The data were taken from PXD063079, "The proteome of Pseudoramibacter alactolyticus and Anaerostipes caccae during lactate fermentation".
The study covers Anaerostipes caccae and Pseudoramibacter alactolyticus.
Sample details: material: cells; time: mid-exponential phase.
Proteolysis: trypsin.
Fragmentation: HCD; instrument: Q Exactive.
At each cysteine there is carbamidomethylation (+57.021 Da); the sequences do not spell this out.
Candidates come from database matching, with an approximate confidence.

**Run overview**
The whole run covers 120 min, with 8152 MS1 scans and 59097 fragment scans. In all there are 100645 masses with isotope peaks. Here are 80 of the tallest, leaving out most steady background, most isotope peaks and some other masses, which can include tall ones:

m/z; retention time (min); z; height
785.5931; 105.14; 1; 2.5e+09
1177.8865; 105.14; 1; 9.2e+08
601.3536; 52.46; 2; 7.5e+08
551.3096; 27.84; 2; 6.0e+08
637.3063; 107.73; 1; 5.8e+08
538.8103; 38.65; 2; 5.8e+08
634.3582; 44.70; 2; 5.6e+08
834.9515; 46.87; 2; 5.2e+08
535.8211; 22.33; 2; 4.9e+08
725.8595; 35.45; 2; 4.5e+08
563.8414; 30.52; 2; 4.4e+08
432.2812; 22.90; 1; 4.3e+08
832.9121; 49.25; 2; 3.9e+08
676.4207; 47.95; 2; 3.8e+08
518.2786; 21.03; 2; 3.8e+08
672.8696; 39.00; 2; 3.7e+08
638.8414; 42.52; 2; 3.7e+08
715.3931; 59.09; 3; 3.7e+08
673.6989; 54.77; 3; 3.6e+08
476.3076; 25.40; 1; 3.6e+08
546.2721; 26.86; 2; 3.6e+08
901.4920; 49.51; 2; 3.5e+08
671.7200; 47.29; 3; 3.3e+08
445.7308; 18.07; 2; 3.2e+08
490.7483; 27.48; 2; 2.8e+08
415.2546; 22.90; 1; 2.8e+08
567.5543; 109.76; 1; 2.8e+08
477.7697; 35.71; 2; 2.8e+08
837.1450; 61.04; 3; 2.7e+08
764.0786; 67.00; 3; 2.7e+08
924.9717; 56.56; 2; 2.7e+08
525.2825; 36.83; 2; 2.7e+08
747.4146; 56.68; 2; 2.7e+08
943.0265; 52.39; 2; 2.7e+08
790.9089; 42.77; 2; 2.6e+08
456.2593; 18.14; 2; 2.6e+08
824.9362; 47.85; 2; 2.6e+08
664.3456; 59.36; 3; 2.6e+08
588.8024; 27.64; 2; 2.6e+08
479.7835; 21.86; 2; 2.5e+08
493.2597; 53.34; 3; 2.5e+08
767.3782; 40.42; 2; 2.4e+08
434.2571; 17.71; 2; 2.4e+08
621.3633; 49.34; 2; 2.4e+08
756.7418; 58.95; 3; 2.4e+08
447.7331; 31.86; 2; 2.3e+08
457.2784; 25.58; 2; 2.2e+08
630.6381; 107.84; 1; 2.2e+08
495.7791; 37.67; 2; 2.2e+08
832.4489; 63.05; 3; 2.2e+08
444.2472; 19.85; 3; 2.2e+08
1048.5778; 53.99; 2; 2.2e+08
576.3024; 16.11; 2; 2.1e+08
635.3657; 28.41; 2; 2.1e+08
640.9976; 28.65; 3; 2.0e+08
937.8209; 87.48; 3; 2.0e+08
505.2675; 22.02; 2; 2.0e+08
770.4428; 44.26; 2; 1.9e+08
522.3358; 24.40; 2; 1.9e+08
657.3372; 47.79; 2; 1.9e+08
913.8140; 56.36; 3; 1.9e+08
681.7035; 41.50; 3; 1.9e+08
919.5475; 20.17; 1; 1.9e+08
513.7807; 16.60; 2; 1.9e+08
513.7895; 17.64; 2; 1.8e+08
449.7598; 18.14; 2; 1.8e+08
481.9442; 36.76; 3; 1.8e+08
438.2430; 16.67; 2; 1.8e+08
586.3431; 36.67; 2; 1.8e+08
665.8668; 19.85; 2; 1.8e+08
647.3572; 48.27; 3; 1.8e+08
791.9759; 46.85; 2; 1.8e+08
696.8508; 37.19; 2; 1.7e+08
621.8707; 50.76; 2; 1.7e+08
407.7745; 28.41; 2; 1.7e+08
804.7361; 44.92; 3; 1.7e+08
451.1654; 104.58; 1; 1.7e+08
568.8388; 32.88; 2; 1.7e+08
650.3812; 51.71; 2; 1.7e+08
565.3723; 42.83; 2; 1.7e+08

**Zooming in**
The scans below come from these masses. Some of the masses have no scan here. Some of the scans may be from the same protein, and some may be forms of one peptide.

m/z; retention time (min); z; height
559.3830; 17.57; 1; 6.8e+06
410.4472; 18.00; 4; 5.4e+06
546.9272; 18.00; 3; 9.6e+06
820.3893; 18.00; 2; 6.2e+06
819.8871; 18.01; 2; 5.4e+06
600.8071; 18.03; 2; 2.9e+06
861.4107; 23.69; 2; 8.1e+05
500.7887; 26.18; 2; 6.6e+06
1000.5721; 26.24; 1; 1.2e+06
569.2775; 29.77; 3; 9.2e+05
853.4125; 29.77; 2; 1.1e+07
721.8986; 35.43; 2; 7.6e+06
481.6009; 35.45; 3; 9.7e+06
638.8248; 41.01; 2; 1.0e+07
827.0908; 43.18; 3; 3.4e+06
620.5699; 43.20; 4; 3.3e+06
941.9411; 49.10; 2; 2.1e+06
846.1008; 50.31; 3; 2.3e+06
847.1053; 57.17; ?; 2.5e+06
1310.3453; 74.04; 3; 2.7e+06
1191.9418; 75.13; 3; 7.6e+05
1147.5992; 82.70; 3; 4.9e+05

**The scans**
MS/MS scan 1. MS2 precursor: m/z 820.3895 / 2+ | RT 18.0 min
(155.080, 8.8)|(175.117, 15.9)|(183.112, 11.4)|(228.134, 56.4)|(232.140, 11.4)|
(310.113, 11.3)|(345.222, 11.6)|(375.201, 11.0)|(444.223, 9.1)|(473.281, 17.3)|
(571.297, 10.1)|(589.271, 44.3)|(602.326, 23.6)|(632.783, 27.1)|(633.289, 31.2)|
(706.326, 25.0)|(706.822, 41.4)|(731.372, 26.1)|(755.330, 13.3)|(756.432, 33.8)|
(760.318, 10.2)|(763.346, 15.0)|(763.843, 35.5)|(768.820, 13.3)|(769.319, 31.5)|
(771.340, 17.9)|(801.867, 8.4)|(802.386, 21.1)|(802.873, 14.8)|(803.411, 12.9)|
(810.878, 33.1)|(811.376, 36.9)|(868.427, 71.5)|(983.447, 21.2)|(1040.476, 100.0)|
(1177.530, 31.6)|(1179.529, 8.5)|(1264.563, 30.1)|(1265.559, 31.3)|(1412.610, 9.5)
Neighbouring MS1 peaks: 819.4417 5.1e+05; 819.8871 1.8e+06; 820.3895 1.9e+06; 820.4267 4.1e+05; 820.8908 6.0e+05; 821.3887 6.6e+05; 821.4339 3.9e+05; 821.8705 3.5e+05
Call: LNFSHGDHEEQLGR picked at isotope +1, 99%
From: Pyruvate kinase (pyk, B0M9Z8, Anaerostipes caccae)
Assigned peaks: y1 = 175.117, b2 = 228.134, y2 = 232.140, internal HGD = 310.113, y3 = 345.222, b3 = 375.201, b4-H2O = 444.223, y4 = 473.281, y10^2 = 589.271, y5 = 602.326, y11^2 = 632.783, y11^2+i = 633.289, y12^2 = 706.326, y12^2+i = 706.822, y6 = 731.372, y13^2 = 763.346, y13^2+i = 763.843, b7 = 771.340, precursor-H2O^2 = 810.878, precursor-NH3^2 = 811.376, y7 = 868.427, y8 = 983.447, y9 = 1040.476, y10 = 1177.530, y11 = 1264.563, y11+i = 1265.559

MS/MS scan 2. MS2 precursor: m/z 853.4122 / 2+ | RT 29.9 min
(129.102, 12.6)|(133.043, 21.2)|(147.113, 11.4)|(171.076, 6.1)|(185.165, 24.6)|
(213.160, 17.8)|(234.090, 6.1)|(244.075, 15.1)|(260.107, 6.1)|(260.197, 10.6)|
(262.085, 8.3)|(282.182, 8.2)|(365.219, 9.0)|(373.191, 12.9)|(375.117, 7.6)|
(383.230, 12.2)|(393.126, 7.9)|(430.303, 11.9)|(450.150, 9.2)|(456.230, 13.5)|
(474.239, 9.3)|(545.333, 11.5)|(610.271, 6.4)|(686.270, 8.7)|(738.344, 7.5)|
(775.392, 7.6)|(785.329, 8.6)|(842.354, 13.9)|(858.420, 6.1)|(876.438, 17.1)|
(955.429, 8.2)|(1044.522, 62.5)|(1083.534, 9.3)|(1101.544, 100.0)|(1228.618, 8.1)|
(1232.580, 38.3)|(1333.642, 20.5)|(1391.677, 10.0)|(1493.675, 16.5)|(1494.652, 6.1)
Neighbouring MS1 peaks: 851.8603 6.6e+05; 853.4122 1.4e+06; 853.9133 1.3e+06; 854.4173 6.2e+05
Call: IVCTMGPATDDDAVLK, 99%
From: Pyruvate kinase (pyk, B0M9Z8, Anaerostipes caccae)
Assigned peaks: y1-H2O = 129.102, immonium C(cam) = 133.043, y1 = 147.113, a2 = 185.165, b2 = 213.160, internal CT-CO = 234.090, internal CT-H2O = 244.075, internal VC = 260.107, y2 = 260.197, internal CT = 262.085, b3 = 373.191, internal CTM-H2O = 375.117, internal CTM = 393.126, y4 = 430.303, internal CTMG = 450.150, b4-H2O = 456.230, b4 = 474.239, y5 = 545.333, y7 = 775.392, y8-H2O = 858.420, y8 = 876.438, y10 = 1044.522, y11-H2O = 1083.534, y11 = 1101.544, y12 = 1232.580, y13 = 1333.642, y14 = 1493.675

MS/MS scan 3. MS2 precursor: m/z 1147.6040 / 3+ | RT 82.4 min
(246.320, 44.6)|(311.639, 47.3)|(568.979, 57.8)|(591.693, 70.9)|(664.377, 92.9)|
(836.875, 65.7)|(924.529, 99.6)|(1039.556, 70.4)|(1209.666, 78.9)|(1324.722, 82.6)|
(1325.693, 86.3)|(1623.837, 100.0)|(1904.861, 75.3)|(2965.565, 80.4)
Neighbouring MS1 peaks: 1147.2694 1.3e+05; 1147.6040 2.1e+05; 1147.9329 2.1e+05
Call: VNLPSITEKDKSDIEFGLEN[Deamidated]GIDFIAASFIR picked at isotope +1, 40%; VNLPSITEKDKSDIEFGLENGIDFIAASFIR picked at isotope +2, 15%
From: Pyruvate kinase (pyk, B0M9Z8, Anaerostipes caccae), if the peptide is right
Assigned peaks under the best match: y6 = 664.377, y8 = 924.529, y9 = 1039.556, y11 = 1209.666, y15 = 1623.837

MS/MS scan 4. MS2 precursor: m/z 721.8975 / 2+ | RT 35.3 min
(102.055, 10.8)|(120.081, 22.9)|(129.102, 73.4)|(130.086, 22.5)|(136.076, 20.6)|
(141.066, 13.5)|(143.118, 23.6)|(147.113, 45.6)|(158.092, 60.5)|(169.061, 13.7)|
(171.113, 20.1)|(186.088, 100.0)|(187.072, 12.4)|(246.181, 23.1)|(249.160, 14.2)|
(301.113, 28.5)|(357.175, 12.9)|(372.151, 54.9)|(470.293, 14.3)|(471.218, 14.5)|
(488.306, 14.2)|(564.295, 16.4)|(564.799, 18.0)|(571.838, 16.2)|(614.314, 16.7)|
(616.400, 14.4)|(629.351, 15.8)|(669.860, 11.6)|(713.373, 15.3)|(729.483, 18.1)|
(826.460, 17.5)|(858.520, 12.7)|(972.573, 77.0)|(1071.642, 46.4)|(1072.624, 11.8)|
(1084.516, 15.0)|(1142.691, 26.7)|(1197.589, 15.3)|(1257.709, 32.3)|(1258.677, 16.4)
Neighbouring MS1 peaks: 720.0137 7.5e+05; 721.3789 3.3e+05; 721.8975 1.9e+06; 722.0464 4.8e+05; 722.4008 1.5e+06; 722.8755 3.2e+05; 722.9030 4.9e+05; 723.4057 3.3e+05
Call: NADAVNEIKEIVK, 99%
From: Pyruvate kinase (pyk, B0M9Z8, Anaerostipes caccae)
Assigned peaks: immonium E = 102.055, y1-H2O = 129.102, y1-NH3 = 130.086, internal AV-CO = 143.118, y1 = 147.113, a2 = 158.092, b2-NH3 = 169.061, internal AV = 171.113, b2 = 186.088, internal AD = 187.072, y2 = 246.181, b3 = 301.113, internal NEI = 357.175, b4 = 372.151, y4-H2O = 470.293, b5 = 471.218, y4 = 488.306, y10^2 = 571.838, y5 = 616.400, y11^2 = 629.351, precursor-NH3^2 = 713.373, y6 = 729.483, y7 = 858.520, y8 = 972.573, y9 = 1071.642, b10 = 1084.516, y10 = 1142.691, b11 = 1197.589, y11 = 1257.709

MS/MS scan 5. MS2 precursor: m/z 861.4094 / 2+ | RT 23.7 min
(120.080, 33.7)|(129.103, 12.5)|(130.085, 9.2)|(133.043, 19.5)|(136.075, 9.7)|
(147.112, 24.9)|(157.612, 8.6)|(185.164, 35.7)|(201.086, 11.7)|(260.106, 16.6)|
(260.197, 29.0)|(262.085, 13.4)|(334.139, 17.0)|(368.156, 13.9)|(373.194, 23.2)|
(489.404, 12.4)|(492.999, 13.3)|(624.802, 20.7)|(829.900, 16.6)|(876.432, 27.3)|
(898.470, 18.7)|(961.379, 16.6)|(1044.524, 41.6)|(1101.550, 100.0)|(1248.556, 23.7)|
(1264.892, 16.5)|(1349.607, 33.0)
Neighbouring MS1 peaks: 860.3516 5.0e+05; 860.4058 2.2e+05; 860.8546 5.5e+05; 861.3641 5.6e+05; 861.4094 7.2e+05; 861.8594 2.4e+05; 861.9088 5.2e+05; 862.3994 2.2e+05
Compared with scan 2, the neutral mass is about 15.99 Da heavier. Recurring here: scan 2's b3, y1, y2, y8, y10 and y11. Shifted by that mass: that scan's y12 to 1248.556, y13 to 1349.607.
Call: IVCTM[Oxidation]GPATDDDAVLK, 90%
From: Pyruvate kinase (pyk, B0M9Z8, Anaerostipes caccae)
Assigned peaks: y1-H2O = 129.103, y1-NH3 = 130.085, immonium C(cam) = 133.043, y1 = 147.112, a2 = 185.164, internal VC = 260.106, y2 = 260.197, internal CT = 262.085, b3 = 373.194, y12^2 = 624.802, y8 = 876.432, y10 = 1044.524, y11 = 1101.550, y12 = 1248.556, y13 = 1349.607

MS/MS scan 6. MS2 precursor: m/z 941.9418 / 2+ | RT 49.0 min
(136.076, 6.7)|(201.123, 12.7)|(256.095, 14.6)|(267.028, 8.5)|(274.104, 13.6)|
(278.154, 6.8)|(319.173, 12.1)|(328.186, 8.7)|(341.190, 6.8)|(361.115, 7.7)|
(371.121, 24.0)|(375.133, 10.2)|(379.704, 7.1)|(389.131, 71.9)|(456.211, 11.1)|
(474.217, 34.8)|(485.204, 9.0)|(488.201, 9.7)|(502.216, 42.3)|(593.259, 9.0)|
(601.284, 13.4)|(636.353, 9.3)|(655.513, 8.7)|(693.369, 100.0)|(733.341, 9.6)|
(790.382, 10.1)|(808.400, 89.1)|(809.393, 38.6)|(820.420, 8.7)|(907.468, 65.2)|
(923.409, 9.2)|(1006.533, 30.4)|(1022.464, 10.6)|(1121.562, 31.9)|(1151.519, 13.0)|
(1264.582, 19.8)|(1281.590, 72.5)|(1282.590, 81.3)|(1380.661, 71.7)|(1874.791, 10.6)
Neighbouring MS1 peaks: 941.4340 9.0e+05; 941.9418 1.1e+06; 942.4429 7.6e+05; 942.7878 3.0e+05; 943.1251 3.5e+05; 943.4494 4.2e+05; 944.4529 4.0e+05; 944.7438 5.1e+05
Call: DGTDIVCDVVN[Deamidated]GGFLGSR picked at isotope +1, 90%
From: Pyruvate kinase (pyk, B0M9Z8, Anaerostipes caccae)
Assigned peaks: b3-H2O = 256.095, b3 = 274.104, y3 = 319.173, internal DIV = 328.186, b4-H2O = 371.121, internal VCD = 375.133, b4 = 389.131, a5 = 474.217, b5 = 502.216, b6 = 601.284, y6 = 636.353, y7 = 693.369, y8-H2O = 790.382, y8 = 808.400, y9 = 907.468, y10 = 1006.533, y11 = 1121.562, y12 = 1281.590, y12+i = 1282.590, y13 = 1380.661

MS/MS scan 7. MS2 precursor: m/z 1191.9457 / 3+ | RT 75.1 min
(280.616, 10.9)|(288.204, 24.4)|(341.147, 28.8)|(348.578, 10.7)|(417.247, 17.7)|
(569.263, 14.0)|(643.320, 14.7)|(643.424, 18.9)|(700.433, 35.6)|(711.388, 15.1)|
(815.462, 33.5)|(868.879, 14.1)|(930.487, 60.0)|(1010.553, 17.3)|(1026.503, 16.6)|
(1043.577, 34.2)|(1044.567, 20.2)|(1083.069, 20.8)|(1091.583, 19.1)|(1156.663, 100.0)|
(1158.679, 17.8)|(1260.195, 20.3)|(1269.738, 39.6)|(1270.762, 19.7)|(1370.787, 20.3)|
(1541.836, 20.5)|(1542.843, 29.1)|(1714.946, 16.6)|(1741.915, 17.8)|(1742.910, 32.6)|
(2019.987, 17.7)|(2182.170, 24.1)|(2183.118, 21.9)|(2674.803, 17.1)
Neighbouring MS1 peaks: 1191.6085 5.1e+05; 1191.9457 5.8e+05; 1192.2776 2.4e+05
Call: GNDSIVGITYEELPQDVAEGNTILIDDGLIELR picked at isotope +2, 60%; GNDSIVGITYEELPQDVAEGN[Deamidated]TILIDDGLIELR picked at isotope +1, 25%
From: Pyruvate kinase (pyk, B0M9Z8, Anaerostipes caccae)
Assigned peaks under the best match: y2 = 288.204, internal PQD = 341.147, y3 = 417.247, b6-NH3 = 569.263, y5 = 643.424, y6 = 700.433, y7 = 815.462, y8 = 930.487, y9 = 1043.577, y10 = 1156.663, y11 = 1269.738, y12 = 1370.787, y14 = 1541.836, y14+i = 1542.843, y16 = 1741.915, y16+i = 1742.910

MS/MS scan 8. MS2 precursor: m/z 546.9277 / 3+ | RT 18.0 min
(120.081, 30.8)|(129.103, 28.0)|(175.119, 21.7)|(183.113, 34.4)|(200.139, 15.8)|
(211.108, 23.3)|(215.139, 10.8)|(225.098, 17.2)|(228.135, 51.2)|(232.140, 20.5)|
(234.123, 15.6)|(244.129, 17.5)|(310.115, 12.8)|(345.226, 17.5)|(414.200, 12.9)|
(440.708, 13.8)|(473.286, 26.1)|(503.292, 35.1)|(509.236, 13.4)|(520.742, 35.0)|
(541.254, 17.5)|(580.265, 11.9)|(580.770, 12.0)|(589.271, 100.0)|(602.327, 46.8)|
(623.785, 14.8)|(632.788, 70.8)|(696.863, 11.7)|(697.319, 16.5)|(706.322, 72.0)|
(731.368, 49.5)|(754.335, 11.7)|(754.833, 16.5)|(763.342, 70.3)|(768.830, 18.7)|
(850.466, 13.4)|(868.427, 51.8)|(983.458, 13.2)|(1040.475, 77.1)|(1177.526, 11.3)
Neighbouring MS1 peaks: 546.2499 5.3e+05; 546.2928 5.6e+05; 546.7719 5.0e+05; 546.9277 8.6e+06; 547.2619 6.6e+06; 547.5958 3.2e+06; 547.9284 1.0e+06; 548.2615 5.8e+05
Call: LNFSHGDHEEQLGR, 99%
From: Pyruvate kinase (pyk, B0M9Z8, Anaerostipes caccae)
Assigned peaks: immonium F = 120.081, y1 = 175.119, a2 = 200.139, b2-NH3 = 211.108, internal SH = 225.098, b2 = 228.135, y2 = 232.140, internal HGD = 310.115, y3 = 345.226, y4 = 473.286, y9^2 = 520.742, precursor-NH3^3 = 541.254, y10-H2O^2 = 580.265, y10-H2O^2+i = 580.770, y10^2 = 589.271, y5 = 602.327, y11-H2O^2 = 623.785, y11^2 = 632.788, y12-H2O^2 = 697.319, y12^2 = 706.322, y6 = 731.368, y13-H2O^2 = 754.335, y13-NH3^2 = 754.833, y13^2 = 763.342, y7 = 868.427, y8 = 983.458, y9 = 1040.475, y10 = 1177.526

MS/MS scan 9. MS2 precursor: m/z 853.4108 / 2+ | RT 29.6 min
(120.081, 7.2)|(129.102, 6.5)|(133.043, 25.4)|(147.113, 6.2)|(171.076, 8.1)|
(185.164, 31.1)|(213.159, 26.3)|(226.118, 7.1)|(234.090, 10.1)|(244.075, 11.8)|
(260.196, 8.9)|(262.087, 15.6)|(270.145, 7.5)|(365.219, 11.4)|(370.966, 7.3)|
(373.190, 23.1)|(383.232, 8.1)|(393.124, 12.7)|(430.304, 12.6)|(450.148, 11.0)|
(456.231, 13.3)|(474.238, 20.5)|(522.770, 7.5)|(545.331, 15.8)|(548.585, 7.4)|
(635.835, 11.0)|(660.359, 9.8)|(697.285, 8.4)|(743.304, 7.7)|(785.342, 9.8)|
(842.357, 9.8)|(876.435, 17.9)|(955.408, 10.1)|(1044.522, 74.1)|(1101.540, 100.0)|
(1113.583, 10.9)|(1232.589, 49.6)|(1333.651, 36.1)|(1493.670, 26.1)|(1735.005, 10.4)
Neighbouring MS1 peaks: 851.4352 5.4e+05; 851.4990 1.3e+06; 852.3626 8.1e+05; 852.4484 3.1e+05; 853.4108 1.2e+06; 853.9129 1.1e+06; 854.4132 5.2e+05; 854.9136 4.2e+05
Same precursor as scan 2 and at about the same time. Recurring here: that scan's y4, y5, y8, y10, y11, y12, y13 and y14.
Call: IVCTMGPATDDDAVLK, 99%
From: Pyruvate kinase (pyk, B0M9Z8, Anaerostipes caccae)
Assigned peaks: y1-H2O = 129.102, immonium C(cam) = 133.043, y1 = 147.113, a2 = 185.164, b2 = 213.159, internal GPA = 226.118, internal CT-CO = 234.090, internal CT-H2O = 244.075, y2 = 260.196, internal CT = 262.087, internal PAT = 270.145, b3 = 373.190, internal CTM = 393.124, y4 = 430.304, internal CTMG = 450.148, b4-H2O = 456.231, b4 = 474.238, y10^2 = 522.770, y5 = 545.331, y6 = 660.359, y8 = 876.435, y10 = 1044.522, y11 = 1101.540, y12 = 1232.589, y13 = 1333.651, y14 = 1493.670

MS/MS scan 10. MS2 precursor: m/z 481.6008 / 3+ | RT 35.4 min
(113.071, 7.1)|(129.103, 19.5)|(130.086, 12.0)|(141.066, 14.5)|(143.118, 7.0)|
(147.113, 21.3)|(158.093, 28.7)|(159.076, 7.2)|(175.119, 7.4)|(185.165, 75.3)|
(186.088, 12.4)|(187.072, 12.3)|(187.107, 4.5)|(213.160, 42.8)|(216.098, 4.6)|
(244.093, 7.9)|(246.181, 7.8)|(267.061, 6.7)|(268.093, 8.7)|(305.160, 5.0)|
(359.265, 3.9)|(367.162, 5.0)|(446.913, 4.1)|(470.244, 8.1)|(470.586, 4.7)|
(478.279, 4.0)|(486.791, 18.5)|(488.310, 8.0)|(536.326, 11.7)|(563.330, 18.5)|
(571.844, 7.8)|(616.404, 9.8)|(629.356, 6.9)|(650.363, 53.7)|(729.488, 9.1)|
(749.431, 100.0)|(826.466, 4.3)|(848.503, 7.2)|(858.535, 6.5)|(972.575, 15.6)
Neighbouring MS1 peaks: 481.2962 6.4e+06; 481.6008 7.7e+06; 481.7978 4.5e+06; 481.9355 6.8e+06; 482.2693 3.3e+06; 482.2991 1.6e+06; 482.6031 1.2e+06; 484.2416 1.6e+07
The same neutral mass as scan 4, at another charge and at about the same time. The peaks in common include that scan's y2, y4, y5, y6, y7, y8, y10^2 and y11^2.
Call: NADAVNEIKEIVK, 99%
From: Pyruvate kinase (pyk, B0M9Z8, Anaerostipes caccae)
Assigned peaks: y1-H2O = 129.103, y1-NH3 = 130.086, y1 = 147.113, a2 = 158.093, b2 = 186.088, y2 = 246.181, y3 = 359.265, y8-NH3^2 = 478.279, y8^2 = 486.791, y4 = 488.310, y9^2 = 536.326, y10-NH3^2 = 563.330, y10^2 = 571.844, y5 = 616.404, y11^2 = 629.356, y6 = 729.488, y7 = 858.535, y8 = 972.575

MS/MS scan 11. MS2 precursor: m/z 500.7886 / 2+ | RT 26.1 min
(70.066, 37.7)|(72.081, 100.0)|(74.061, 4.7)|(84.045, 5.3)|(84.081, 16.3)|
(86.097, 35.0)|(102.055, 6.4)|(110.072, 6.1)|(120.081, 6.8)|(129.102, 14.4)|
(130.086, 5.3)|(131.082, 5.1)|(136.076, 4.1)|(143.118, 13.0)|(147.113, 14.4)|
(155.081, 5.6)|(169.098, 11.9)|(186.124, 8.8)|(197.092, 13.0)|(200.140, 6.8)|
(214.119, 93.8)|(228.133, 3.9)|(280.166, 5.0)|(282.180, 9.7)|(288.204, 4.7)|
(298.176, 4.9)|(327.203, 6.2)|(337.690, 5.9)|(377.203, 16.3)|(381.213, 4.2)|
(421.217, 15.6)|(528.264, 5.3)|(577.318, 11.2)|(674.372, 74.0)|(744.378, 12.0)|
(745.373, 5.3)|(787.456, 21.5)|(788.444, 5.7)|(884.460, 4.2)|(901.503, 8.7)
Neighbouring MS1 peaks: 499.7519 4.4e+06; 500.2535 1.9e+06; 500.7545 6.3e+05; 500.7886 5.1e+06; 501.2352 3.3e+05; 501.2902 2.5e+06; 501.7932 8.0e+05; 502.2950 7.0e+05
Call: VNLPSITEK, 99%
From: Pyruvate kinase (pyk, B0M9Z8, Anaerostipes caccae)
Assigned peaks: immonium P = 70.066, immonium V = 72.081, immonium T = 74.061, immonium E-H2O = 84.045, immonium K-NH3 = 84.081, immonium L/I = 86.097, immonium E = 102.055, y1-H2O = 129.102, y1-NH3 = 130.086, y1 = 147.113, a2 = 186.124, b2-NH3 = 197.092, internal NL-CO = 200.140, b2 = 214.119, internal NL = 228.133, internal LPS-H2O = 280.166, internal LPS = 298.176, b3 = 327.203, y6^2 = 337.690, y3 = 377.203, internal PSITE = 528.264, y5 = 577.318, y6 = 674.372, y7 = 787.456, y8 = 901.503

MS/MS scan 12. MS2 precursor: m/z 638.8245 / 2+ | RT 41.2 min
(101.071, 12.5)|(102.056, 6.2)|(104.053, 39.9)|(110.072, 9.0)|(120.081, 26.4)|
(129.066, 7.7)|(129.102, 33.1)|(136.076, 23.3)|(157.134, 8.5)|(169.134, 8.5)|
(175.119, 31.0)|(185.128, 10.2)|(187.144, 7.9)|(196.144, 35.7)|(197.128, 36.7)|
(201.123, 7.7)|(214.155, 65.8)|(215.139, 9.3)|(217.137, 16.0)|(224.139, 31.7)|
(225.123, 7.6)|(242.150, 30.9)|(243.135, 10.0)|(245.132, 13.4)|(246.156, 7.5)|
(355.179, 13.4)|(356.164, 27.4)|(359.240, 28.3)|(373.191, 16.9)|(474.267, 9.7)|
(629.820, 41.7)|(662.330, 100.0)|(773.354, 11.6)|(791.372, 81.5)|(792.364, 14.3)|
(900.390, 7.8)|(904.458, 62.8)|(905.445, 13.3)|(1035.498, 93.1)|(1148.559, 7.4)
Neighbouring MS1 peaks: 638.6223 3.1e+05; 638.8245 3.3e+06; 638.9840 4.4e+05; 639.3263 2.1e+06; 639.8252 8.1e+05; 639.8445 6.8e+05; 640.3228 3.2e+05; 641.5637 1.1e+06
Call: QLMLEGMDIAR, 99%
From: Pyruvate kinase (pyk, B0M9Z8, Anaerostipes caccae)
Assigned peaks: a1 = 101.071, immonium E = 102.056, immonium M = 104.053, internal IA-CO = 157.134, y1 = 175.119, internal IA = 185.128, a2 = 214.155, internal LE-CO = 215.139, internal LM-CO = 217.137, b2-H2O = 224.139, b2-NH3 = 225.123, b2 = 242.150, internal LE = 243.135, internal LM = 245.132, y2 = 246.156, b3-H2O = 355.179, b3-NH3 = 356.164, y3 = 359.240, b3 = 373.191, y4 = 474.267, precursor-H2O^2 = 629.820, y6 = 662.330, y7-H2O = 773.354, y7 = 791.372, b8-H2O = 900.390, y8 = 904.458, y9 = 1035.498

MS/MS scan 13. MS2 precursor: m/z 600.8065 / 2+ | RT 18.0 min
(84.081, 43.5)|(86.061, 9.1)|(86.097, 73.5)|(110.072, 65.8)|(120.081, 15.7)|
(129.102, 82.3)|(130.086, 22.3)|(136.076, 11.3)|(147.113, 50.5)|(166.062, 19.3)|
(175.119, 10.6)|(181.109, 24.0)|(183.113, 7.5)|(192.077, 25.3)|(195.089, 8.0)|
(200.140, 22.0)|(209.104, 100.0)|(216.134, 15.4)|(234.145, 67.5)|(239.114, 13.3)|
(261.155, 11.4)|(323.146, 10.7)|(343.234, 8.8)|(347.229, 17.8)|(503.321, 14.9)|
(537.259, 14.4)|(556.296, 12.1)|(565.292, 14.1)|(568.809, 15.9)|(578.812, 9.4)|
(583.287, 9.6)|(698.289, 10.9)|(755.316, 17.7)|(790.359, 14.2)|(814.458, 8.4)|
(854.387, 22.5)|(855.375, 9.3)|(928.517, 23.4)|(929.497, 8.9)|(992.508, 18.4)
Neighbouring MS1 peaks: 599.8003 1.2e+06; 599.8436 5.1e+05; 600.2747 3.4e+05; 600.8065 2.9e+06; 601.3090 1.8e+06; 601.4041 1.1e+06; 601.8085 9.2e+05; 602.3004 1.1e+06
Call: AHNM[Oxidation]EVGVISK, 99%
From: Pyruvate kinase (pyk, B0M9Z8, Anaerostipes caccae)
Assigned peaks: immonium K-NH3 = 84.081, immonium L/I = 86.097, immonium H = 110.072, y1-H2O = 129.102, y1-NH3 = 130.086, y1 = 147.113, a2 = 181.109, b2 = 209.104, y2-H2O = 216.134, y2 = 234.145, b3 = 323.146, y3 = 347.229, y5 = 503.321, y10^2 = 565.292, precursor-CH4SO^2 = 568.809, b6 = 698.289, b7 = 755.316, b8 = 854.387, y9-CH4SO = 928.517, y9 = 992.508

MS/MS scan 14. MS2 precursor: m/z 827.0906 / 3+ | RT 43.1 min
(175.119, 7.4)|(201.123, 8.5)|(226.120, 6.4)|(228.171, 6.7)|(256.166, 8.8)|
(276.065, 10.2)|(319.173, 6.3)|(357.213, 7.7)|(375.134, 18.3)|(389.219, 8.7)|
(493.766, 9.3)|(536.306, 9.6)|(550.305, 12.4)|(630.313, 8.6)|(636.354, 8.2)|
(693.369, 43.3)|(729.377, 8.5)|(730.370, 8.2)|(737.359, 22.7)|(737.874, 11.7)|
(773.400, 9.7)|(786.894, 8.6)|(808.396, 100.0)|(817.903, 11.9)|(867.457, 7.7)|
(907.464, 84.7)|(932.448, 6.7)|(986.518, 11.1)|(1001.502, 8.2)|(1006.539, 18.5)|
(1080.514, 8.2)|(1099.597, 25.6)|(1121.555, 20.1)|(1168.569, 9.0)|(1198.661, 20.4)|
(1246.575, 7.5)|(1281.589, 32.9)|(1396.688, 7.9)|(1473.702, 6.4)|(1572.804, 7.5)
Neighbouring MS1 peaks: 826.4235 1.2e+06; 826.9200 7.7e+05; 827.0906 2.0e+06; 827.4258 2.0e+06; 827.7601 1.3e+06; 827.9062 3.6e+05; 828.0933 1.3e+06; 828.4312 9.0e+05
Call: VKEIKDGTDIVCDVVN[Deamidated]GGFLGSR, 99%
From: Pyruvate kinase (pyk, B0M9Z8, Anaerostipes caccae)
Assigned peaks: y1 = 175.119, b2 = 228.171, internal CD = 276.065, y3 = 319.173, b3 = 357.213, internal VCD = 375.134, b9^2 = 493.766, b10^2 = 550.305, y6 = 636.354, y7 = 693.369, b13^2 = 737.359, b14^2 = 786.894, y8 = 808.396, y9 = 907.464, y18-H2O^2 = 932.448, b9 = 986.518, y10 = 1006.539, b10 = 1099.597, y11 = 1121.555, b11 = 1198.661, y12 = 1281.589, b14 = 1572.804

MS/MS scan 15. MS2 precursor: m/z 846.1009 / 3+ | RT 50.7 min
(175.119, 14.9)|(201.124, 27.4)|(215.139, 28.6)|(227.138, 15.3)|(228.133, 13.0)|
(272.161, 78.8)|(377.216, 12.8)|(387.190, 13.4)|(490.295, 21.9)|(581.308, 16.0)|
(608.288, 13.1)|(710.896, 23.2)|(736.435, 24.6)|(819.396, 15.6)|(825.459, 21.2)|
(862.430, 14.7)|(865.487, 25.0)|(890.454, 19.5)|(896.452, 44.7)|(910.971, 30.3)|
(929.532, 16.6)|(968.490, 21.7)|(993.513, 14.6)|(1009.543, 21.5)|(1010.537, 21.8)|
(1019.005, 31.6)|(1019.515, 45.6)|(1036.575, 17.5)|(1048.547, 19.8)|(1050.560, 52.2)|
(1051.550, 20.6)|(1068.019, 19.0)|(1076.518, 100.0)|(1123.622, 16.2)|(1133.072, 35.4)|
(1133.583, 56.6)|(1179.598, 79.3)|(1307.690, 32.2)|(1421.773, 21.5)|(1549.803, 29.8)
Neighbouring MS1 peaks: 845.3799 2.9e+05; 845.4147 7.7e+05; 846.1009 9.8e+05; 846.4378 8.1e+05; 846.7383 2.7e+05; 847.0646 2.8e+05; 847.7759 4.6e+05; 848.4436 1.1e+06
Call: TGLLDTDGDVELKEGQEFVLTTR, 99%
From: Pyruvate kinase (pyk, B0M9Z8, Anaerostipes caccae)
Assigned peaks: y1 = 175.119, internal LT = 215.139, b3 = 272.161, y3 = 377.216, y4 = 490.295, y10-H2O^2 = 581.308, y12^2 = 710.896, y6 = 736.435, y7 = 865.487, y16^2 = 910.971, y17^2 = 968.490, y18^2 = 1019.005, y18^2+i = 1019.515, y9 = 1050.560, y19-NH3^2 = 1068.019, y19^2 = 1076.518, y20^2 = 1133.072, y20^2+i = 1133.583, y10 = 1179.598, y11 = 1307.690, y13 = 1549.803

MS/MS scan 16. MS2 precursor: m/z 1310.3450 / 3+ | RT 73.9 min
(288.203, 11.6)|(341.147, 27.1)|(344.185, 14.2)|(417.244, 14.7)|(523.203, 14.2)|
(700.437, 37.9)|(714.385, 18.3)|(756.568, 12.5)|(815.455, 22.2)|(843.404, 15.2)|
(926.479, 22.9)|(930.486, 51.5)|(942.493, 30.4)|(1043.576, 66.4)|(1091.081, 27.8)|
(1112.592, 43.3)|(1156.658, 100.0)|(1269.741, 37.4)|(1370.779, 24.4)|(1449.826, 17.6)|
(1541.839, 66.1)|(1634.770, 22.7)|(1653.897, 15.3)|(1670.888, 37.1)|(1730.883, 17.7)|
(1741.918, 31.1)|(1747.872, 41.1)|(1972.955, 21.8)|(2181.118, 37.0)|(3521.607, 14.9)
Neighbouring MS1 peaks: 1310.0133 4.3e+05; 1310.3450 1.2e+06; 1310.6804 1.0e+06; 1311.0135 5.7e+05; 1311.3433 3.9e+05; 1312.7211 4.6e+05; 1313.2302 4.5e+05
Call: DIKGNDSIVGITYEELPQDVAEGNTILIDDGLIELR picked at isotope +1, 99%
From: Pyruvate kinase (pyk, B0M9Z8, Anaerostipes caccae)
Assigned peaks: y2 = 288.203, internal PQD = 341.147, y3 = 417.244, internal TYEE = 523.203, y6 = 700.437, y7 = 815.455, b8 = 843.404, y8 = 930.486, b9 = 942.493, y9 = 1043.576, y20^2 = 1091.081, b11 = 1112.592, y10 = 1156.658, y11 = 1269.741, y12 = 1370.779, y14 = 1541.839, b15 = 1634.770, y15-NH3 = 1653.897, y15 = 1670.888, y16 = 1741.918, b16 = 1747.872, b18 = 1972.955, y20 = 2181.118

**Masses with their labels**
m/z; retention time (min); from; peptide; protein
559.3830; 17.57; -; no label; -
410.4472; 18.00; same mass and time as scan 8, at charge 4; LNFSHGDHEEQLGR; pyk
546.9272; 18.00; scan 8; LNFSHGDHEEQLGR; pyk
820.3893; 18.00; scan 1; LNFSHGDHEEQLGR picked at isotope +1; pyk
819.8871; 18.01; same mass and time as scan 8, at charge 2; LNFSHGDHEEQLGR; pyk
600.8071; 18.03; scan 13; AHNM[Oxidation]EVGVISK; pyk
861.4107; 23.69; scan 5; IVCTM[Oxidation]GPATDDDAVLK; pyk
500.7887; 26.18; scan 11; VNLPSITEK; pyk
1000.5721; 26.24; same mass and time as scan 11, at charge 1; VNLPSITEK; pyk
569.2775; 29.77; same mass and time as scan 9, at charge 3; IVCTMGPATDDDAVLK; pyk
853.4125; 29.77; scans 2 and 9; IVCTMGPATDDDAVLK; pyk
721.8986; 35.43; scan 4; NADAVNEIKEIVK; pyk
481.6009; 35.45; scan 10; NADAVNEIKEIVK; pyk
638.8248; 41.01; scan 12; QLMLEGMDIAR; pyk
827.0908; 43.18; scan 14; VKEIKDGTDIVCDVVN[Deamidated]GGFLGSR; pyk
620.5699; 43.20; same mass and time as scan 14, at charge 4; VKEIKDGTDIVCDVVN[Deamidated]GGFLGSR; pyk
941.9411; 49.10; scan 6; DGTDIVCDVVN[Deamidated]GGFLGSR picked at isotope +1; pyk
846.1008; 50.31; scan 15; TGLLDTDGDVELKEGQEFVLTTR; pyk
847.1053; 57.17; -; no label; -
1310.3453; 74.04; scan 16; DIKGNDSIVGITYEELPQDVAEGNTILIDDGLIELR picked at isotope +1; pyk
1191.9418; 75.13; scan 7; GNDSIVGITYEELPQDVAEGNTILIDDGLIELR picked at isotope +2 (uncertain); pyk
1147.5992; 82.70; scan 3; VNLPSITEKDKSDIEFGLEN[Deamidated]GIDFIAASFIR picked at isotope +1 (only a guess); pyk, if the peptide is right

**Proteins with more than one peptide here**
- Scans 1, 2, 4, 5, 6, 7, 8, 9, 10, 11, 12, 13, 14, 15 and 16: 11 peptides of Pyruvate kinase (pyk, B0M9Z8, Anaerostipes caccae). These scans cover residues 14-54, 82-163, 173-181 and 204-227 of its 483 residues. Scan 3 may belong here too.